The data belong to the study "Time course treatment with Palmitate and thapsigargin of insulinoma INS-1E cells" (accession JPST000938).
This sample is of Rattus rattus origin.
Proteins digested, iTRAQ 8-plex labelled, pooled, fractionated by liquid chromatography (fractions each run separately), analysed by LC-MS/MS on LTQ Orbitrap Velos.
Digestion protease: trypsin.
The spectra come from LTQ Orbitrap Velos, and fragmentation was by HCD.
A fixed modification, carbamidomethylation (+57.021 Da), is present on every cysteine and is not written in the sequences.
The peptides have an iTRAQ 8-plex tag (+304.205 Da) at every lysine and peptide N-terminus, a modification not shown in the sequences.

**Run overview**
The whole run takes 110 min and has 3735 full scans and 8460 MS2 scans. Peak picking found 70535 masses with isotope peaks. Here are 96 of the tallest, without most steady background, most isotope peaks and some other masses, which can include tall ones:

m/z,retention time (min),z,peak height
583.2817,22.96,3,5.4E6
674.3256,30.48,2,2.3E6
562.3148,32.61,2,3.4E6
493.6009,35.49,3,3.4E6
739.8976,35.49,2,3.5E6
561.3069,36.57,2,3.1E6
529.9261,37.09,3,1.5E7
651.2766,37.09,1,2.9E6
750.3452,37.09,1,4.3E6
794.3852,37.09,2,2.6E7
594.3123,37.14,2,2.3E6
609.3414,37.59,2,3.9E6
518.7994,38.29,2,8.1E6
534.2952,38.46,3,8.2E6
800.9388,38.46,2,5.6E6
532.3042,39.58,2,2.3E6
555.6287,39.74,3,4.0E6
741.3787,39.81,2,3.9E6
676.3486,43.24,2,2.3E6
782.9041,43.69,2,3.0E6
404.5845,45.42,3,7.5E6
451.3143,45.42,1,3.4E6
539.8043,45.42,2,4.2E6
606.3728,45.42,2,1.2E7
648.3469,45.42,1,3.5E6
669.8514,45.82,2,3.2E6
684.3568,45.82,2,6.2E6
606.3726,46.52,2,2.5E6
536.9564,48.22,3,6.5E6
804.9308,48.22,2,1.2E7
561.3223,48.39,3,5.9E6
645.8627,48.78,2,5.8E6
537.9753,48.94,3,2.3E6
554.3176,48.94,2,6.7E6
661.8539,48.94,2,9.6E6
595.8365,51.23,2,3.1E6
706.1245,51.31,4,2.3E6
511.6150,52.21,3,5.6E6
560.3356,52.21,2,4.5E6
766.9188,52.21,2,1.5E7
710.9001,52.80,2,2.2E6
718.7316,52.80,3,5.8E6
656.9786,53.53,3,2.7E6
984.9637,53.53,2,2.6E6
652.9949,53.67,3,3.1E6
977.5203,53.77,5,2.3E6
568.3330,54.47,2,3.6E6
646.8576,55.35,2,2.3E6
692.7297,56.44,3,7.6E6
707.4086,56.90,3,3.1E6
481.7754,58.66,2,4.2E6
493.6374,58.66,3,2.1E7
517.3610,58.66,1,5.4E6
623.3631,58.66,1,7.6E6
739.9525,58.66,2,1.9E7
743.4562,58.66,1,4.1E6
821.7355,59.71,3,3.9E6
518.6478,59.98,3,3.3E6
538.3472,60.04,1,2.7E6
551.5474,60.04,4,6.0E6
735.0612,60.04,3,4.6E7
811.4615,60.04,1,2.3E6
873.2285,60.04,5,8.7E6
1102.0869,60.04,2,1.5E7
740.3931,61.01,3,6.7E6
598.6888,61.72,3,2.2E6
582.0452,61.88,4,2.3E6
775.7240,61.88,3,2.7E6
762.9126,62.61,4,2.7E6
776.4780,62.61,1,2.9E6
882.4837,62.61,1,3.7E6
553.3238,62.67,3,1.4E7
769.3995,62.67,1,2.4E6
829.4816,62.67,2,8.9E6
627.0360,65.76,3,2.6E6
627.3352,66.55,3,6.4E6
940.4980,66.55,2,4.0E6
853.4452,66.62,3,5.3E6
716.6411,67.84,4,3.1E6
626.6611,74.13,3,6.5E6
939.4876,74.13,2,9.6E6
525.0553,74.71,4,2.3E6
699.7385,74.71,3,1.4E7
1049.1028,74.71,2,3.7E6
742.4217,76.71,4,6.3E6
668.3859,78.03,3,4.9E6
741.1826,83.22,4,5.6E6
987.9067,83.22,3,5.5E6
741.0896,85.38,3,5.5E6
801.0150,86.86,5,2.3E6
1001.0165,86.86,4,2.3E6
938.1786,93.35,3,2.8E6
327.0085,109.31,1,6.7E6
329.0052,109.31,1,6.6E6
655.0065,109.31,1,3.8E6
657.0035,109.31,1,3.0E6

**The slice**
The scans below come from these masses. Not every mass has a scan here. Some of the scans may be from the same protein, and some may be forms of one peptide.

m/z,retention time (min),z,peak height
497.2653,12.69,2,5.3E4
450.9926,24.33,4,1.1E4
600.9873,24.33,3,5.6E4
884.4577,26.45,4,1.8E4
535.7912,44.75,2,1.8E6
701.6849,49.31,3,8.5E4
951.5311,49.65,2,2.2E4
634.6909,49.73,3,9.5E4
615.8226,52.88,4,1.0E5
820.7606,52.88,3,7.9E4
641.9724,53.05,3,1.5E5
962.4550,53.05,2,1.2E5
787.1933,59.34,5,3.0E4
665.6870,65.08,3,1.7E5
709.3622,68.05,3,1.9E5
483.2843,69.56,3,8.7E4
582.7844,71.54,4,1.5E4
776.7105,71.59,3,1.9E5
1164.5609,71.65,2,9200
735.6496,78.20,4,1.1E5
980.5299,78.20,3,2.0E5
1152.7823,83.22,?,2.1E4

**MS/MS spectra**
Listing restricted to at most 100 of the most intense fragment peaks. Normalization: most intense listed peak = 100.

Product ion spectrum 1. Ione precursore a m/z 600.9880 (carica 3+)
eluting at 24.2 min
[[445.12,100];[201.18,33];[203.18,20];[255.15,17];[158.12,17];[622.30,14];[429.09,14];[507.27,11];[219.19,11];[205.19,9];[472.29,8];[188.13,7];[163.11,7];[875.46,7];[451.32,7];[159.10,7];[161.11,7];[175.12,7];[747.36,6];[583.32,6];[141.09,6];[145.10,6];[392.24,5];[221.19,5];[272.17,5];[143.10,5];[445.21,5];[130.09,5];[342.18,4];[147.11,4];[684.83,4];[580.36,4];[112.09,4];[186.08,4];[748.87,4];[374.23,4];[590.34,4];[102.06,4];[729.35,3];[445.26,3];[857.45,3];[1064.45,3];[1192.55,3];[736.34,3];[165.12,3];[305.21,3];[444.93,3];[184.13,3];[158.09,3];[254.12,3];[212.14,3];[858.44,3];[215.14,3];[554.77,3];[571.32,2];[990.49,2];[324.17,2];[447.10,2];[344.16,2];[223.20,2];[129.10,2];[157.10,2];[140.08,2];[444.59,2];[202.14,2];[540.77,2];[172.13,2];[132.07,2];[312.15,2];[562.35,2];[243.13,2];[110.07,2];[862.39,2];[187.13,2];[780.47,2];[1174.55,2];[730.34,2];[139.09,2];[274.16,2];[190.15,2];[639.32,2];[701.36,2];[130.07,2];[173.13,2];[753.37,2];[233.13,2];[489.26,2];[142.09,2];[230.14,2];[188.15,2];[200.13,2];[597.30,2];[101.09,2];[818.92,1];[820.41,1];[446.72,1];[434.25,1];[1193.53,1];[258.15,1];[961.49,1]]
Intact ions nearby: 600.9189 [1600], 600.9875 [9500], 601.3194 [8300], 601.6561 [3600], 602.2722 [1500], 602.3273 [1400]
Match: SDDNRESLEK - strong
From: UMP-CMP kinase (Cmpk1, Q4KM73, Rattus norvegicus)
Peaks accounted for:
b3	622.30
b2	507.27
y1	451.32
b1	392.24
y2	580.36
imm(R-17)	112.09
y7(2+)	590.34
imm(E)	102.06
b4	736.34
cleaved tag	305.21
b7(2+)	554.77
y2-18	562.35
y4	780.47
b2-18	489.26
b5(2+)	446.72

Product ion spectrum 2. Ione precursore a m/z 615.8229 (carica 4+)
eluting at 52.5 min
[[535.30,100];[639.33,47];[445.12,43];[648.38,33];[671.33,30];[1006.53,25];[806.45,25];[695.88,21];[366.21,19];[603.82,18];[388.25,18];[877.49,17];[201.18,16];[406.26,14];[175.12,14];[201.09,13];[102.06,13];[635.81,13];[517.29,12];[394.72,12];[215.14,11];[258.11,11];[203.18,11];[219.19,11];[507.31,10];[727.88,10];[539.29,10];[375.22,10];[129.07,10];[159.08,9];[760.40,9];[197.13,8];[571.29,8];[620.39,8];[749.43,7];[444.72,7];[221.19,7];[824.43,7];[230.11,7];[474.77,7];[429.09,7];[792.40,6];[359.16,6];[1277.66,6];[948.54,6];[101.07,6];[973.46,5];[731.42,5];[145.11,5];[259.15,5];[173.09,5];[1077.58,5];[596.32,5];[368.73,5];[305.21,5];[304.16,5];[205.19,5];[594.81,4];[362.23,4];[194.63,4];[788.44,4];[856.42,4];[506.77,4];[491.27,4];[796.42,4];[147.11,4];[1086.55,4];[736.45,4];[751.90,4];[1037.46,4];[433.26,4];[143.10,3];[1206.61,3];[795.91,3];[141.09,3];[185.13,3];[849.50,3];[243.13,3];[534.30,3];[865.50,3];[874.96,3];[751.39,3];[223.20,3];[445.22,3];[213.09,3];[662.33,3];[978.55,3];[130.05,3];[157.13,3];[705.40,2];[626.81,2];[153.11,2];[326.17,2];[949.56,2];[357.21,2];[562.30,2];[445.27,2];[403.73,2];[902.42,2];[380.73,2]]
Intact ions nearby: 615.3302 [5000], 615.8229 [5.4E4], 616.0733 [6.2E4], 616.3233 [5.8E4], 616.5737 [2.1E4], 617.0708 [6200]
Match: TEITGAEIAEEM(ox)EKER - very strong
From: Arf-GAP with SH3 domain, ANK repeat and PH domain-containing protein 1 (Asap1, Q1AAU6, Rattus norvegicus)
Peaks accounted for:
b2	535.30
y8-64(2+)	639.33
b3	648.38
y8(2+)	671.33
b7	1006.53
b5	806.45
y9-64(2+)	695.88
y7-64(2+)	603.82
b6	877.49
b1	406.26
y1	175.12
internal AE	201.09
imm(E)	102.06
y7(2+)	635.81
b2-18	517.29
internal IT	215.14
internal GAE	258.11
a2	507.31
y9(2+)	727.88
y6-64(2+)	539.29
internal GA	129.07
internal TG	159.08
y10-64(2+)	760.40
internal IT-18	197.13
y6(2+)	571.29
a3	620.39
b4	749.43
y12-64(2+)	824.43
internal TGA	230.11
y5-64(2+)	474.77
y10(2+)	792.40
internal TGAE	359.16
y8-64	1277.66
y5-64	948.54
internal GA-28	101.07
b4-18	731.42
internal AE-28	173.09
y6-64	1077.58
y3(2+)	368.73
cleaved tag	305.21
y2	304.16
b5-18	788.44
y12(2+)	856.42
y5(2+)	506.77
y3	736.45
y4(2+)	433.26
y7-64	1206.61
internal IA	185.13
a6	849.50
internal EI	243.13
y4	865.50
y8-18(2+)	662.33
a7	978.55
internal IA-28	157.13
y7-18(2+)	626.81
y6-18(2+)	562.30

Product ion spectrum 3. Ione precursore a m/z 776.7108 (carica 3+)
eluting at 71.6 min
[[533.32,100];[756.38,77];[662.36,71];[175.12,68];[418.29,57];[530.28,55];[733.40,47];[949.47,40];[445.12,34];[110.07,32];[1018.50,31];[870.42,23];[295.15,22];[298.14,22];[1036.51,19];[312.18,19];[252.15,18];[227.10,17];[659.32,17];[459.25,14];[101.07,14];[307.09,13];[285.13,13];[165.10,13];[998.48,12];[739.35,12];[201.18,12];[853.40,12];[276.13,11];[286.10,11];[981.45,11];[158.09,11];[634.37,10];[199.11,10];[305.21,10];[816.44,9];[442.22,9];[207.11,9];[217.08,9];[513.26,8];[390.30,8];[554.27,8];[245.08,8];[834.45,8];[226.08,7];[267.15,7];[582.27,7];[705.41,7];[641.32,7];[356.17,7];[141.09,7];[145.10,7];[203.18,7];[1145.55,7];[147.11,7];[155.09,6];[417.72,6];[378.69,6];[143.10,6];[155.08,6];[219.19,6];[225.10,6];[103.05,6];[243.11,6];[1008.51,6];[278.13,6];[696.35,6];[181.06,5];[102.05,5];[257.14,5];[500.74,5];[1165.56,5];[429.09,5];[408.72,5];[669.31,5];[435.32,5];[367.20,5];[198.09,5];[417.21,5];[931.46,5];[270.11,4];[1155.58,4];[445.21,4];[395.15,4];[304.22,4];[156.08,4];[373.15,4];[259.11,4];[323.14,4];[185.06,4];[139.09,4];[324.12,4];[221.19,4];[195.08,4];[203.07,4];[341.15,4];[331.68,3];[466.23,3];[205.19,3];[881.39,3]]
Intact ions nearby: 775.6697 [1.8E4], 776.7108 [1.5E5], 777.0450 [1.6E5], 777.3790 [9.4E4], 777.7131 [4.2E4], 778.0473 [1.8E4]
Match: LDEATDSFFQNPEAFHR - very strong
From: DCN1-like protein (Dcun1d2, A0A0U1RRP2, Rattus norvegicus)
Peaks accounted for:
b2	533.32
y6	756.38
b3	662.36
y1	175.12
b1	418.29
y4	530.28
b4	733.40
b6	949.47
imm(H)	110.07
b7-18	1018.50
y7	870.42
y2-17	295.15
internal PEA	298.14
b7	1036.51
y2	312.18
internal PE	227.10
y5	659.32
y3	459.25
imm(Q)	101.07
internal FH	285.13
y8	998.48
y6-17	739.35
y7-17	853.40
internal FQ	276.13
y8-17	981.45
y1-17	158.09
a3	634.37
internal PE-28	199.11
cleaved tag	305.21
b5-18	816.44
y3-17	442.22
internal TD	217.08
y4-17	513.26
a1	390.30
internal DE	245.08
b5	834.45
internal PEAFH	582.27
a4	705.41
y5-18	641.32
internal AFH	356.17
y9	1145.55
y6(2+)	378.69
internal QN	243.11
a7	1008.51
imm(E)	102.05
internal FH-28	257.14
b8-18	1165.56
b6-18	931.46
internal PEAF	445.21
internal NPE-18	323.14
internal DS-18	185.06
internal DS	203.07
internal NPE	341.15

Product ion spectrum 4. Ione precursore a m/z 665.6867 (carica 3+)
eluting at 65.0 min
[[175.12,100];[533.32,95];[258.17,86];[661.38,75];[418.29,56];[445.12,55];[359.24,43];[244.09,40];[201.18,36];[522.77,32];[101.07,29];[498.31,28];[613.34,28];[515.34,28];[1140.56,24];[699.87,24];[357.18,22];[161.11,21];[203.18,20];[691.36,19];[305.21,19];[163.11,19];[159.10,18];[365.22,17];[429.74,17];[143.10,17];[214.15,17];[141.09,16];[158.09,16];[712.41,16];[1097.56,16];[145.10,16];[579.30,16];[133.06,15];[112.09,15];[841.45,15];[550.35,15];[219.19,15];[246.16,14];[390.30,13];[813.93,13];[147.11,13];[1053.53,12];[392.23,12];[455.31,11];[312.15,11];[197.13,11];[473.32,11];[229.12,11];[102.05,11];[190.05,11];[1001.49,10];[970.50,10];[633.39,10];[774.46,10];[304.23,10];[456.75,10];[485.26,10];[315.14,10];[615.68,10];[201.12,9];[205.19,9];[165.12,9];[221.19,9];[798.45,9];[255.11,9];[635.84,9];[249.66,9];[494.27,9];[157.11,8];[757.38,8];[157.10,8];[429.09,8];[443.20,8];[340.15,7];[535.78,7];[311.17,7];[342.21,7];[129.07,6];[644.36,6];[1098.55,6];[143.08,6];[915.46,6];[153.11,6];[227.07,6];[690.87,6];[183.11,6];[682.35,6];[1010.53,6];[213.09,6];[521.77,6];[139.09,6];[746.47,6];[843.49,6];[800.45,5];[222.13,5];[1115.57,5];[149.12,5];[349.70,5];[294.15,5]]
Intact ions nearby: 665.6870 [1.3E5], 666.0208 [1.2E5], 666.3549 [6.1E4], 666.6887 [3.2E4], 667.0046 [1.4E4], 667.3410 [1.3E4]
Match: IDQISM(ox)EEVDRLAR - very strong
From: Developmentally-regulated GTP-binding protein 2 (Drg2, A6HF46, Rattus norvegicus)
Peaks accounted for:
y1	175.12
b2	533.32
y4(2+)	258.17
b3	661.38
b1	418.29
y3	359.24
internal DQ	244.09
imm(Q)	101.07
y4-17	498.31
y5-17	613.34
y4	515.34
internal DQI	357.18
cleaved tag	305.21
y6(2+)	365.22
y7(2+)	429.74
y1-17	158.09
y6-17	712.41
imm(R-17)	112.09
y7-17	841.45
y2	246.16
a1	390.30
internal EV	229.12
imm(E)	102.05
y8-17	970.50
a3	633.39
b4	774.46
y8-18(2+)	485.26
internal IS	201.12
y4-17(2+)	249.66
y8(2+)	494.27
y1-18	157.11
y3-17	342.21
b3-17	644.36
internal IS-18	183.11
a4	746.47
b5-18	843.49

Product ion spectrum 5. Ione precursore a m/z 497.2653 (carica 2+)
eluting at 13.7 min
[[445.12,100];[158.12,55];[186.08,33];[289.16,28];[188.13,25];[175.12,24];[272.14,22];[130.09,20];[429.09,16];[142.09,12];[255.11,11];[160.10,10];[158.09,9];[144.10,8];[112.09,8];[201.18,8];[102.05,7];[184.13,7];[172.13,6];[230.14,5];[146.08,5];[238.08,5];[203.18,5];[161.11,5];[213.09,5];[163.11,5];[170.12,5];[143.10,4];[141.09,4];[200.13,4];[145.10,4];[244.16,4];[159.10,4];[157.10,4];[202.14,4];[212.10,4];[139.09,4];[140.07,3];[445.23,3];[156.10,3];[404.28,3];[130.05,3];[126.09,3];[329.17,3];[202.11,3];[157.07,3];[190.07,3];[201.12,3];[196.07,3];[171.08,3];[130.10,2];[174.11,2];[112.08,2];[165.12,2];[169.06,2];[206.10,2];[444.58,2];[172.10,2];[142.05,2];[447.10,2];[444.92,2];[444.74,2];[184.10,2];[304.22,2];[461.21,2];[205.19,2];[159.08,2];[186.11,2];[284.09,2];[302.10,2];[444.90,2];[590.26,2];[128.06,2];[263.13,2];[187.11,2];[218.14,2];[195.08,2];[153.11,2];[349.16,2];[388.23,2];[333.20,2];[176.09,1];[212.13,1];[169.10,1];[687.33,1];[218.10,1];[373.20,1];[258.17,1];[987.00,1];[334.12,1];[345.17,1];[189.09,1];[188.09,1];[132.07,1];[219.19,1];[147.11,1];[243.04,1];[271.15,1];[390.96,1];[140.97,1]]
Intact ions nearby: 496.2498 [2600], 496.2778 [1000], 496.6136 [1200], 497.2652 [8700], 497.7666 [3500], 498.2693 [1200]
Match: VGEDGGR - weak
From: Neuronatin, isoform CRA_b (Nnat, A6JWU0, Rattus norvegicus), if the peptide is right
Peaks accounted for:
y3	289.16
y1	175.12
y3-17	272.14
y1-17	158.09
imm(R-17)	112.09
imm(E)	102.05
b1	404.28
y6	590.26
y3-18	271.15

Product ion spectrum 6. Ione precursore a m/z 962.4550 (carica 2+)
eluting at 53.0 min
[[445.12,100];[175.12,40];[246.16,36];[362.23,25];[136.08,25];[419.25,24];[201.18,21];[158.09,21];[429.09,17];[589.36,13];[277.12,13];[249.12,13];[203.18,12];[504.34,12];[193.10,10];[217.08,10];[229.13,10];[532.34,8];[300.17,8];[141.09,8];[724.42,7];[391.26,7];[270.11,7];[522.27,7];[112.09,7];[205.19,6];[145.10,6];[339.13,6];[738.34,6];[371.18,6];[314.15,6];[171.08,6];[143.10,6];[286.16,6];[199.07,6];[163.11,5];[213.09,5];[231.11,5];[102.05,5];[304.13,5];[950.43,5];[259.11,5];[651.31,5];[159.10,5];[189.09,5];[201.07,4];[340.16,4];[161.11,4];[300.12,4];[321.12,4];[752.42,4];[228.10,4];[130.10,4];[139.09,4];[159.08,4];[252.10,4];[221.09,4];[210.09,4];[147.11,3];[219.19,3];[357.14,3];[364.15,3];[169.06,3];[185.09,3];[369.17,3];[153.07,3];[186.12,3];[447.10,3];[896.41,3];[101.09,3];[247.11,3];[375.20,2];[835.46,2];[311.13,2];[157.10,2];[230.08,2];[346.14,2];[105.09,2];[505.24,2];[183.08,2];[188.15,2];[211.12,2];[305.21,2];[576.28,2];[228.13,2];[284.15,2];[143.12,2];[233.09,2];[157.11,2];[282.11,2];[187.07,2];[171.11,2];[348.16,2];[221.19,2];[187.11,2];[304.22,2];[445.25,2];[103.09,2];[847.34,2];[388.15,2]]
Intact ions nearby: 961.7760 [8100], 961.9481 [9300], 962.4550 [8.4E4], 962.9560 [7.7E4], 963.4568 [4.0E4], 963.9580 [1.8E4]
Match: GGLGYM(ox)EGTSEFEAR - very strong
From: Tyrosine-protein kinase BAZ1B (Baz1b, A6J0E2, Rattus norvegicus)
Peaks accounted for:
y1	175.12
y2	246.16
b1	362.23
imm(Y)	136.08
b2	419.25
y1-17	158.09
b4	589.36
a3	504.34
y2-17	229.13
b3	532.34
a5	724.42
a2	391.26
y4	522.27
imm(R-17)	112.09
y6	738.34
imm(E)	102.05
y5	651.31
b5	752.42
internal SEF	364.15
y8	896.41
y3	375.20
b6-64	835.46
internal SEF-18	346.14
y4-17	505.24
cleaved tag	305.21
internal GLG	228.13
y1-18	157.11
internal FEA	348.16

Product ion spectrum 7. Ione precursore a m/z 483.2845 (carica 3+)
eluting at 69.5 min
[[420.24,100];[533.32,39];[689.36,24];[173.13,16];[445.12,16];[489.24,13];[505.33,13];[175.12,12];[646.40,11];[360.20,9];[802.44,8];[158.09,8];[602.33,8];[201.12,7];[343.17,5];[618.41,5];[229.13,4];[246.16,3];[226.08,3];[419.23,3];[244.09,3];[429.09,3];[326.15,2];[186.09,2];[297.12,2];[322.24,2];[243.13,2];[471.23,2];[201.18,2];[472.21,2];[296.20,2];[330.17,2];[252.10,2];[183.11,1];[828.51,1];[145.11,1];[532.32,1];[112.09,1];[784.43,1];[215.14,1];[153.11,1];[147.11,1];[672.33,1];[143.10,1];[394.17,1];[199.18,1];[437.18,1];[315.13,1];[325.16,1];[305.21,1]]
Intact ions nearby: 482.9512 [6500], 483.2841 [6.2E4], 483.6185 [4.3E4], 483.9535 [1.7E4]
Match: DLIISIENAR - very strong
From: H(+)/Cl(-) exchange transporter 5 (Clcn5, P51796, Rattus norvegicus)
Peaks accounted for:
b1	420.24
b2	533.32
y6	689.36
internal IS-28	173.13
y4	489.24
a2	505.33
y1	175.12
b3	646.40
y3	360.20
y7	802.44
y1-17	158.09
y5	602.33
internal IS	201.12
y3-17	343.17
a3	618.41
y2-17	229.13
y2	246.16
internal EN-18	226.08
internal EN	244.09
internal NA	186.09
internal ENA-18	297.12
internal IE	243.13
y4-18	471.23
y4-17	472.21
internal SIE	330.17
internal IS-18	183.11
b5-18	828.51
imm(R-17)	112.09
y7-18	784.43
internal IE-28	215.14
y6-17	672.33
internal ENA	315.13
cleaved tag	305.21

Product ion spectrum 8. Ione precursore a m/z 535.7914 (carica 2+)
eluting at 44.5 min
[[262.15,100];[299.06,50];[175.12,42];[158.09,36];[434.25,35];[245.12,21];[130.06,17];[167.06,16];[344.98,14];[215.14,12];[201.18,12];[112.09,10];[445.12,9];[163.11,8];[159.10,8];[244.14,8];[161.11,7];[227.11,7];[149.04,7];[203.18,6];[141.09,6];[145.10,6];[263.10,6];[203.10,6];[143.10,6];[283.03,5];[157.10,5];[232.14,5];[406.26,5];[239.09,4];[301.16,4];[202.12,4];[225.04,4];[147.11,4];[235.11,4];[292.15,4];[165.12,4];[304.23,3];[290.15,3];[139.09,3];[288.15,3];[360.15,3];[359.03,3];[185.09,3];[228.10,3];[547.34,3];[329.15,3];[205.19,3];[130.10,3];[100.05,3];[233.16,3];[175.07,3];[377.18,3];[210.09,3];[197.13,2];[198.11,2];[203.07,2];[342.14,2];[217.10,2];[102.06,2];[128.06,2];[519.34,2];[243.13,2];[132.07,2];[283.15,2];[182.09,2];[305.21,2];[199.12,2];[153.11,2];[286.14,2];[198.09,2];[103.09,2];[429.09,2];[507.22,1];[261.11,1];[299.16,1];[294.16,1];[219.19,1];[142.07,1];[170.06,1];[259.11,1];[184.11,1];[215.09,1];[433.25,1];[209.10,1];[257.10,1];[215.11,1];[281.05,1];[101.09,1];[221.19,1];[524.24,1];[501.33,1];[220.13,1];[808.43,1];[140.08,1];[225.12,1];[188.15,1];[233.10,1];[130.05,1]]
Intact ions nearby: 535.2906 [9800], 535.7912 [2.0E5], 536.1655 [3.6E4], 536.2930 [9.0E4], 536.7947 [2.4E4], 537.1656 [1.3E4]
Match: no confident match

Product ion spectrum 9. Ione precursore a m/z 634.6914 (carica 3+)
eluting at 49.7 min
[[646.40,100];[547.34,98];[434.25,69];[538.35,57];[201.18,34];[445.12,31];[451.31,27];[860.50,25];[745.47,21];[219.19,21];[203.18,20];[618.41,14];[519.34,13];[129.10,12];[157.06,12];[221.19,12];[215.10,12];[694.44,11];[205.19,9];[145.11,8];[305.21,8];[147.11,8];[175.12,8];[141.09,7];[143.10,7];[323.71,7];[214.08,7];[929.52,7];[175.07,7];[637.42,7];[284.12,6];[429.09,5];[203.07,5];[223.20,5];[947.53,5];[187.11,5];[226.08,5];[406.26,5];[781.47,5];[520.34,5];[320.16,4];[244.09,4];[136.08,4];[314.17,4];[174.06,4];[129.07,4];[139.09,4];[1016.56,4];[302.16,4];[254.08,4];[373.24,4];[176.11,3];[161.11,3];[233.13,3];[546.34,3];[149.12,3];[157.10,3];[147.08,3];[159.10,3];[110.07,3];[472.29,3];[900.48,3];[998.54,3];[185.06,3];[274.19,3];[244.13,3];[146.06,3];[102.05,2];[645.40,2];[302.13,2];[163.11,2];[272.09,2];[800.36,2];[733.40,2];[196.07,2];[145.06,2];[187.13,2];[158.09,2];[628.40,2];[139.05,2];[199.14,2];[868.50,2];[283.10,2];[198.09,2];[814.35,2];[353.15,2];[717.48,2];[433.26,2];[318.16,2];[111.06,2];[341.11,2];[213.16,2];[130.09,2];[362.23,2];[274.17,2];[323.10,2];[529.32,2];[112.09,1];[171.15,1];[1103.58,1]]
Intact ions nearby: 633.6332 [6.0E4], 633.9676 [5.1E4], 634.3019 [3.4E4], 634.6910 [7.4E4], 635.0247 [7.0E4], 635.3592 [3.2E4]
Match: ELVVDSSSSGVSK - very strong
From: La-related protein 7 (Larp7, Q5XI01, Rattus norvegicus)
Peaks accounted for:
b3	646.40
b2	547.34
b1	434.25
y2	538.35
y1	451.31
b5	860.50
b4	745.47
a3	618.41
a2	519.34
internal GV-28	129.10
internal SS-18	157.06
internal VD	215.10
y4	694.44
cleaved tag	305.21
b6-18	929.52
internal SS	175.07
y3	637.42
internal VDS-18	284.12
internal DS	203.07
b6	947.53
internal VS	187.11
a1	406.26
y5	781.47
y2-18	520.34
internal VVD	314.17
b7-18	1016.56
internal GV	157.10
internal SS-28	147.08
internal DS-18	185.06
internal SGV	244.13
imm(E)	102.05
internal VDS	302.13
internal SG	145.06
b3-18	628.40
internal VV	199.14
y6	868.50
a4	717.48
internal LV	213.16
b2-18	529.32
internal VV-28	171.15
b8-18	1103.58

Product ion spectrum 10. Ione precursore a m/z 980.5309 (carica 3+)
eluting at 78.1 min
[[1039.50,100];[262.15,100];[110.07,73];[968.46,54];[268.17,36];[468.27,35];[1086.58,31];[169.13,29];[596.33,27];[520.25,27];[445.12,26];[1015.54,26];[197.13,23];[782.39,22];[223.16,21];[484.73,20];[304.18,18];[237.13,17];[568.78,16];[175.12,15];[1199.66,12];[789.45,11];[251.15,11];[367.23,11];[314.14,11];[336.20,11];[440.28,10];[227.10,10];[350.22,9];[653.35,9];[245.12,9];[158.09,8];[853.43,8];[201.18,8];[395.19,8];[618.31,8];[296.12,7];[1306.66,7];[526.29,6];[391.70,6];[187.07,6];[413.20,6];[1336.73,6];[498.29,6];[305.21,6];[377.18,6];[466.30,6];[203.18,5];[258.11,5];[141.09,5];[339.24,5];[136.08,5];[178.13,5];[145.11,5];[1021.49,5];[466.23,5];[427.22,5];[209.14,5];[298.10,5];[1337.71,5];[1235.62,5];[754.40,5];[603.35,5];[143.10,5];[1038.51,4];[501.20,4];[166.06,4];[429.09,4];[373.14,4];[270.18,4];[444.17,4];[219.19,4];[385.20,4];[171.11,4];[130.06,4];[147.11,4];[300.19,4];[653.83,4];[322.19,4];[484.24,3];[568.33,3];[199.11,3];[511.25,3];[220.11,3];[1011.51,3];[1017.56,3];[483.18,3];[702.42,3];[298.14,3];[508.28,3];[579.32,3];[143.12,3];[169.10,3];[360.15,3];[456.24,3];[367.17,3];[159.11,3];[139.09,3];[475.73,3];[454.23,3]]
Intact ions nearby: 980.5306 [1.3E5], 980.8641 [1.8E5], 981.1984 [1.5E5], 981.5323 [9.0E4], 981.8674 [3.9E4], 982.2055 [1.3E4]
Match: YQGEADAPVAVVVHIAPESVLIDSR - very strong
From: Zinc phosphodiesterase ELAC protein 2 (Elac2, Q8CGS5, Rattus norvegicus)
Peaks accounted for:
b7	1039.50
y2	262.15
imm(H)	110.07
b6	968.46
internal APV	268.17
b1	468.27
y10	1086.58
internal PV-28	169.13
b2	596.33
y9	1015.54
internal PV	197.13
b4	782.39
internal HI-28	223.16
internal VH	237.13
y1	175.12
y11	1199.66
y7	789.45
internal HI	251.15
internal PVAV	367.23
internal PES	314.14
internal VVH	336.20
a1	440.28
internal PE	227.10
internal VHI	350.22
b3	653.35
y2-17	245.12
y1-17	158.09
b5	853.43
internal PES-18	296.12
b10	1306.66
internal PESVL	526.29
internal GE	187.07
internal PESV	413.20
y12	1336.73
cleaved tag	305.21
y3	377.18
internal PVAVV	466.30
internal GEA	258.11
imm(Y)	136.08
b7-18	1021.49
internal VH-28	209.14
y12 13C	1337.71
b9	1235.62
a4	754.40
y5	603.35
internal GEAD	373.14
internal VAV	270.18
internal VA	171.11
internal SVL	300.19
internal HIA	322.19
a2	568.33
internal PE-28	199.11
a7	1011.51
y6	702.42
internal APE	298.14
y9(2+)	508.28
b2-17	579.32
internal VA-28	143.12
internal AP	169.10
y3-17	360.15

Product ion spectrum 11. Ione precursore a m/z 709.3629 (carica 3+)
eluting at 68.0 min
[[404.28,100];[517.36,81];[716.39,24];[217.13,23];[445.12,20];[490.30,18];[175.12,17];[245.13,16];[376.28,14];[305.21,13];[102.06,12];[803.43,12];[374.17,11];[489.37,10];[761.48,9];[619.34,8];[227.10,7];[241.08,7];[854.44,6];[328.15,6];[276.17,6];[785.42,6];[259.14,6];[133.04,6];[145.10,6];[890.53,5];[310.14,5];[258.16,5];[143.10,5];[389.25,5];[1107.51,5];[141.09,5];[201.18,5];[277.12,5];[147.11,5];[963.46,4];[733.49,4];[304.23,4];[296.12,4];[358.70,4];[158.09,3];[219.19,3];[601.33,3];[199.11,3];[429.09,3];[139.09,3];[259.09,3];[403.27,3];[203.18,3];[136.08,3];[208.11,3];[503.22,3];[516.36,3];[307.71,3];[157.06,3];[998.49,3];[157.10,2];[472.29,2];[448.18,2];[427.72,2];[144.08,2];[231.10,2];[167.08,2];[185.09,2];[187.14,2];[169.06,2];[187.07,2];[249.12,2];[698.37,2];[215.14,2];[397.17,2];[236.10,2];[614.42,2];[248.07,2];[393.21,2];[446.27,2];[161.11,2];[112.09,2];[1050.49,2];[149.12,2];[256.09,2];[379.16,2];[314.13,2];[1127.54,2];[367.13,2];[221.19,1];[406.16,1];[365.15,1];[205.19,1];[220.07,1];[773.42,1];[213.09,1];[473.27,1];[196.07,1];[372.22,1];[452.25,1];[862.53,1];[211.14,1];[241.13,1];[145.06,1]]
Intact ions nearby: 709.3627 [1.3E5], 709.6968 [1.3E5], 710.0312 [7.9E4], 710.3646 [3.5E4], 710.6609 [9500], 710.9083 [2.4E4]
Match: VLPFEEGSCSPETLTR - very strong
From: WD repeat-containing protein 81 (Wdr81, D4A929, Rattus norvegicus)
Peaks accounted for:
b1	404.28
b2	517.36
y6	716.39
internal PF-28	217.13
y4	490.30
y1	175.12
internal PF	245.13
a1	376.28
cleaved tag	305.21
imm(E)	102.06
y7	803.43
internal PFE	374.17
a2	489.37
b4	761.48
y5	619.34
internal PE	227.10
internal EE-18	241.08
internal PET	328.15
y2	276.17
y7-18	785.42
y2-17	259.14
imm(C(cam))	133.04
b5	890.53
internal PET-18	310.14
y2-18	258.16
y3	389.25
y10	1107.51
internal FE	277.12
y8	963.46
a4	733.49
internal SPE-18	296.12
y6(2+)	358.70
y1-17	158.09
y5-18	601.33
internal PE-28	199.11
internal EE	259.09
internal PFEE	503.22
internal SP-28	157.10
y4-18	472.29
internal ET	231.10
internal SP-18	167.08
internal SP	185.09
internal TL-28	187.14
internal EG-18	169.06
internal EG	187.07
internal FE-28	249.12
internal TL	215.14
b3	614.42
internal SC	248.07
y7-18(2+)	393.21
imm(R-17)	112.09
y9	1050.49
internal SPE	314.13
internal FEE	406.16
internal SC-28	220.07
internal ET-18	213.09
y4-17	473.27
y3-17	372.22
a5	862.53
internal LP	211.14
internal GS	145.06

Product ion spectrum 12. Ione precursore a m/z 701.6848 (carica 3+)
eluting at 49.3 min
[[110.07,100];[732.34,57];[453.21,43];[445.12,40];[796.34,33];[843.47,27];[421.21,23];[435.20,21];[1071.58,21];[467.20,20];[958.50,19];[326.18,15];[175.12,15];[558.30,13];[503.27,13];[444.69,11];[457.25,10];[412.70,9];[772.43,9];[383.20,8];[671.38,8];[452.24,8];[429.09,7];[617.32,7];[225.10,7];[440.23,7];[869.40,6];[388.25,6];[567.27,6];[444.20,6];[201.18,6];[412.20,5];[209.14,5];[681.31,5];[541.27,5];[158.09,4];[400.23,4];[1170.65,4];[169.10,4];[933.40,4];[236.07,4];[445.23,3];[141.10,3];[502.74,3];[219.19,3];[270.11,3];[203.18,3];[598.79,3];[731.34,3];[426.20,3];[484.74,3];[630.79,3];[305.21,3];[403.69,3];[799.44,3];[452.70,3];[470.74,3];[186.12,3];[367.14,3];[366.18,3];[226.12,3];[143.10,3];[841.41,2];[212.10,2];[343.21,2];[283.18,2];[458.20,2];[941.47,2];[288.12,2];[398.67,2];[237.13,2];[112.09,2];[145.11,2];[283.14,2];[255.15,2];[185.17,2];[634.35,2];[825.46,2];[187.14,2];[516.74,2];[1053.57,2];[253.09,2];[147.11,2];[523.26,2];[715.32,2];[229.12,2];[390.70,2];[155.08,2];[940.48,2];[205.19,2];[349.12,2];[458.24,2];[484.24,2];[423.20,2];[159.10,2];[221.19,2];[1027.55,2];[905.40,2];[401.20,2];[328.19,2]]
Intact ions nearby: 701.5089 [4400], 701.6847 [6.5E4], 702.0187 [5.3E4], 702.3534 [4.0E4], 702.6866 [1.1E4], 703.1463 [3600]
Match: M(ox)DNDHVIDATLTGGPAR - very strong
From: [histone H3]-lysine(4) N-methyltransferase (Kmt2c, A0ABK0LYY3, Rattus norvegicus)
Peaks accounted for:
imm(H)	110.07
b4-64	732.34
b4	796.34
y9	843.47
y11	1071.58
b5(2+)	467.20
y10	958.50
y3-17	326.18
y1	175.12
y6	558.30
b2-64	503.27
y5	457.25
y8	772.43
y4-17	383.20
y7	671.38
b1	452.24
b3-64	617.32
internal DH-28	225.10
y5-17	440.23
b5-64	869.40
b2	567.27
internal HV-28	209.14
b3	681.31
y6-17	541.27
y1-17	158.09
y4	400.23
y12	1170.65
internal PA	169.10
b5	933.40
internal PA-28	141.10
internal DAT-18	270.11
b8(2+)	630.79
cleaved tag	305.21
y10-18(2+)	470.74
internal NDH	367.14
internal GPA	226.12
internal GGP	212.10
y3	343.21
b5-18(2+)	458.20
y10-17	941.47
internal DAT	288.12
internal HV	237.13
imm(R-17)	112.09
internal GGPA	283.14
y9-18	825.46
b6(2+)	516.74
y11-18	1053.57
internal DH	253.09
internal ID	229.12
internal GP	155.08
y10-18	940.48
a5	905.40
internal IDAT	401.20
internal VID	328.19

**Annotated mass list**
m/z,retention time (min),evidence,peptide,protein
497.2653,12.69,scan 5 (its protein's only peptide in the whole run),VGEDGGR (uncertain),"Nnat, if the peptide is right (rests on one peptide)"
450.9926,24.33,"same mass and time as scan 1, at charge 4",SDDNRESLEK,Cmpk1
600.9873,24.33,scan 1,SDDNRESLEK,Cmpk1
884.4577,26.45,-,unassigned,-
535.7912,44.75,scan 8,unassigned,-
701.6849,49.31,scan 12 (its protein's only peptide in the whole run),M(ox)DNDHVIDATLTGGPAR,Kmt2c (rests on one peptide)
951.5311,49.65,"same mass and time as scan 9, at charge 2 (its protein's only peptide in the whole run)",ELVVDSSSSGVSK,Larp7 (rests on one peptide)
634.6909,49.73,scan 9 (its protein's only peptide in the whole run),ELVVDSSSSGVSK,Larp7 (rests on one peptide)
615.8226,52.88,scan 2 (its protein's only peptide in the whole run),TEITGAEIAEEM(ox)EKER,Asap1 (rests on one peptide)
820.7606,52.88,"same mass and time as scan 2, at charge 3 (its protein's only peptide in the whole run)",TEITGAEIAEEM(ox)EKER,Asap1 (rests on one peptide)
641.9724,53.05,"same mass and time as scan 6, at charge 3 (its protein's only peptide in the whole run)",GGLGYM(ox)EGTSEFEAR,Baz1b (rests on one peptide)
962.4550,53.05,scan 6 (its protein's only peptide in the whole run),GGLGYM(ox)EGTSEFEAR,Baz1b (rests on one peptide)
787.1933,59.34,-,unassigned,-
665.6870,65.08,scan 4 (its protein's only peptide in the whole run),IDQISM(ox)EEVDRLAR,Drg2 (rests on one peptide)
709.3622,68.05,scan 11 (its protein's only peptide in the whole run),VLPFEEGSCSPETLTR,Wdr81 (rests on one peptide)
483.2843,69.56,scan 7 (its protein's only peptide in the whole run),DLIISIENAR,Clcn5 (rests on one peptide)
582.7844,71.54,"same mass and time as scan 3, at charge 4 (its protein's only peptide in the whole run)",LDEATDSFFQNPEAFHR,Dcun1d2 (rests on one peptide)
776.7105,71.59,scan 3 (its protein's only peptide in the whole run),LDEATDSFFQNPEAFHR,Dcun1d2 (rests on one peptide)
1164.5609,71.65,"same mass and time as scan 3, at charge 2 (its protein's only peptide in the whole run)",LDEATDSFFQNPEAFHR,Dcun1d2 (rests on one peptide)
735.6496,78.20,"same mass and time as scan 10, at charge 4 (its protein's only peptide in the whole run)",YQGEADAPVAVVVHIAPESVLIDSR,Elac2 (rests on one peptide)
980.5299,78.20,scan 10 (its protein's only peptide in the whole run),YQGEADAPVAVVVHIAPESVLIDSR,Elac2 (rests on one peptide)
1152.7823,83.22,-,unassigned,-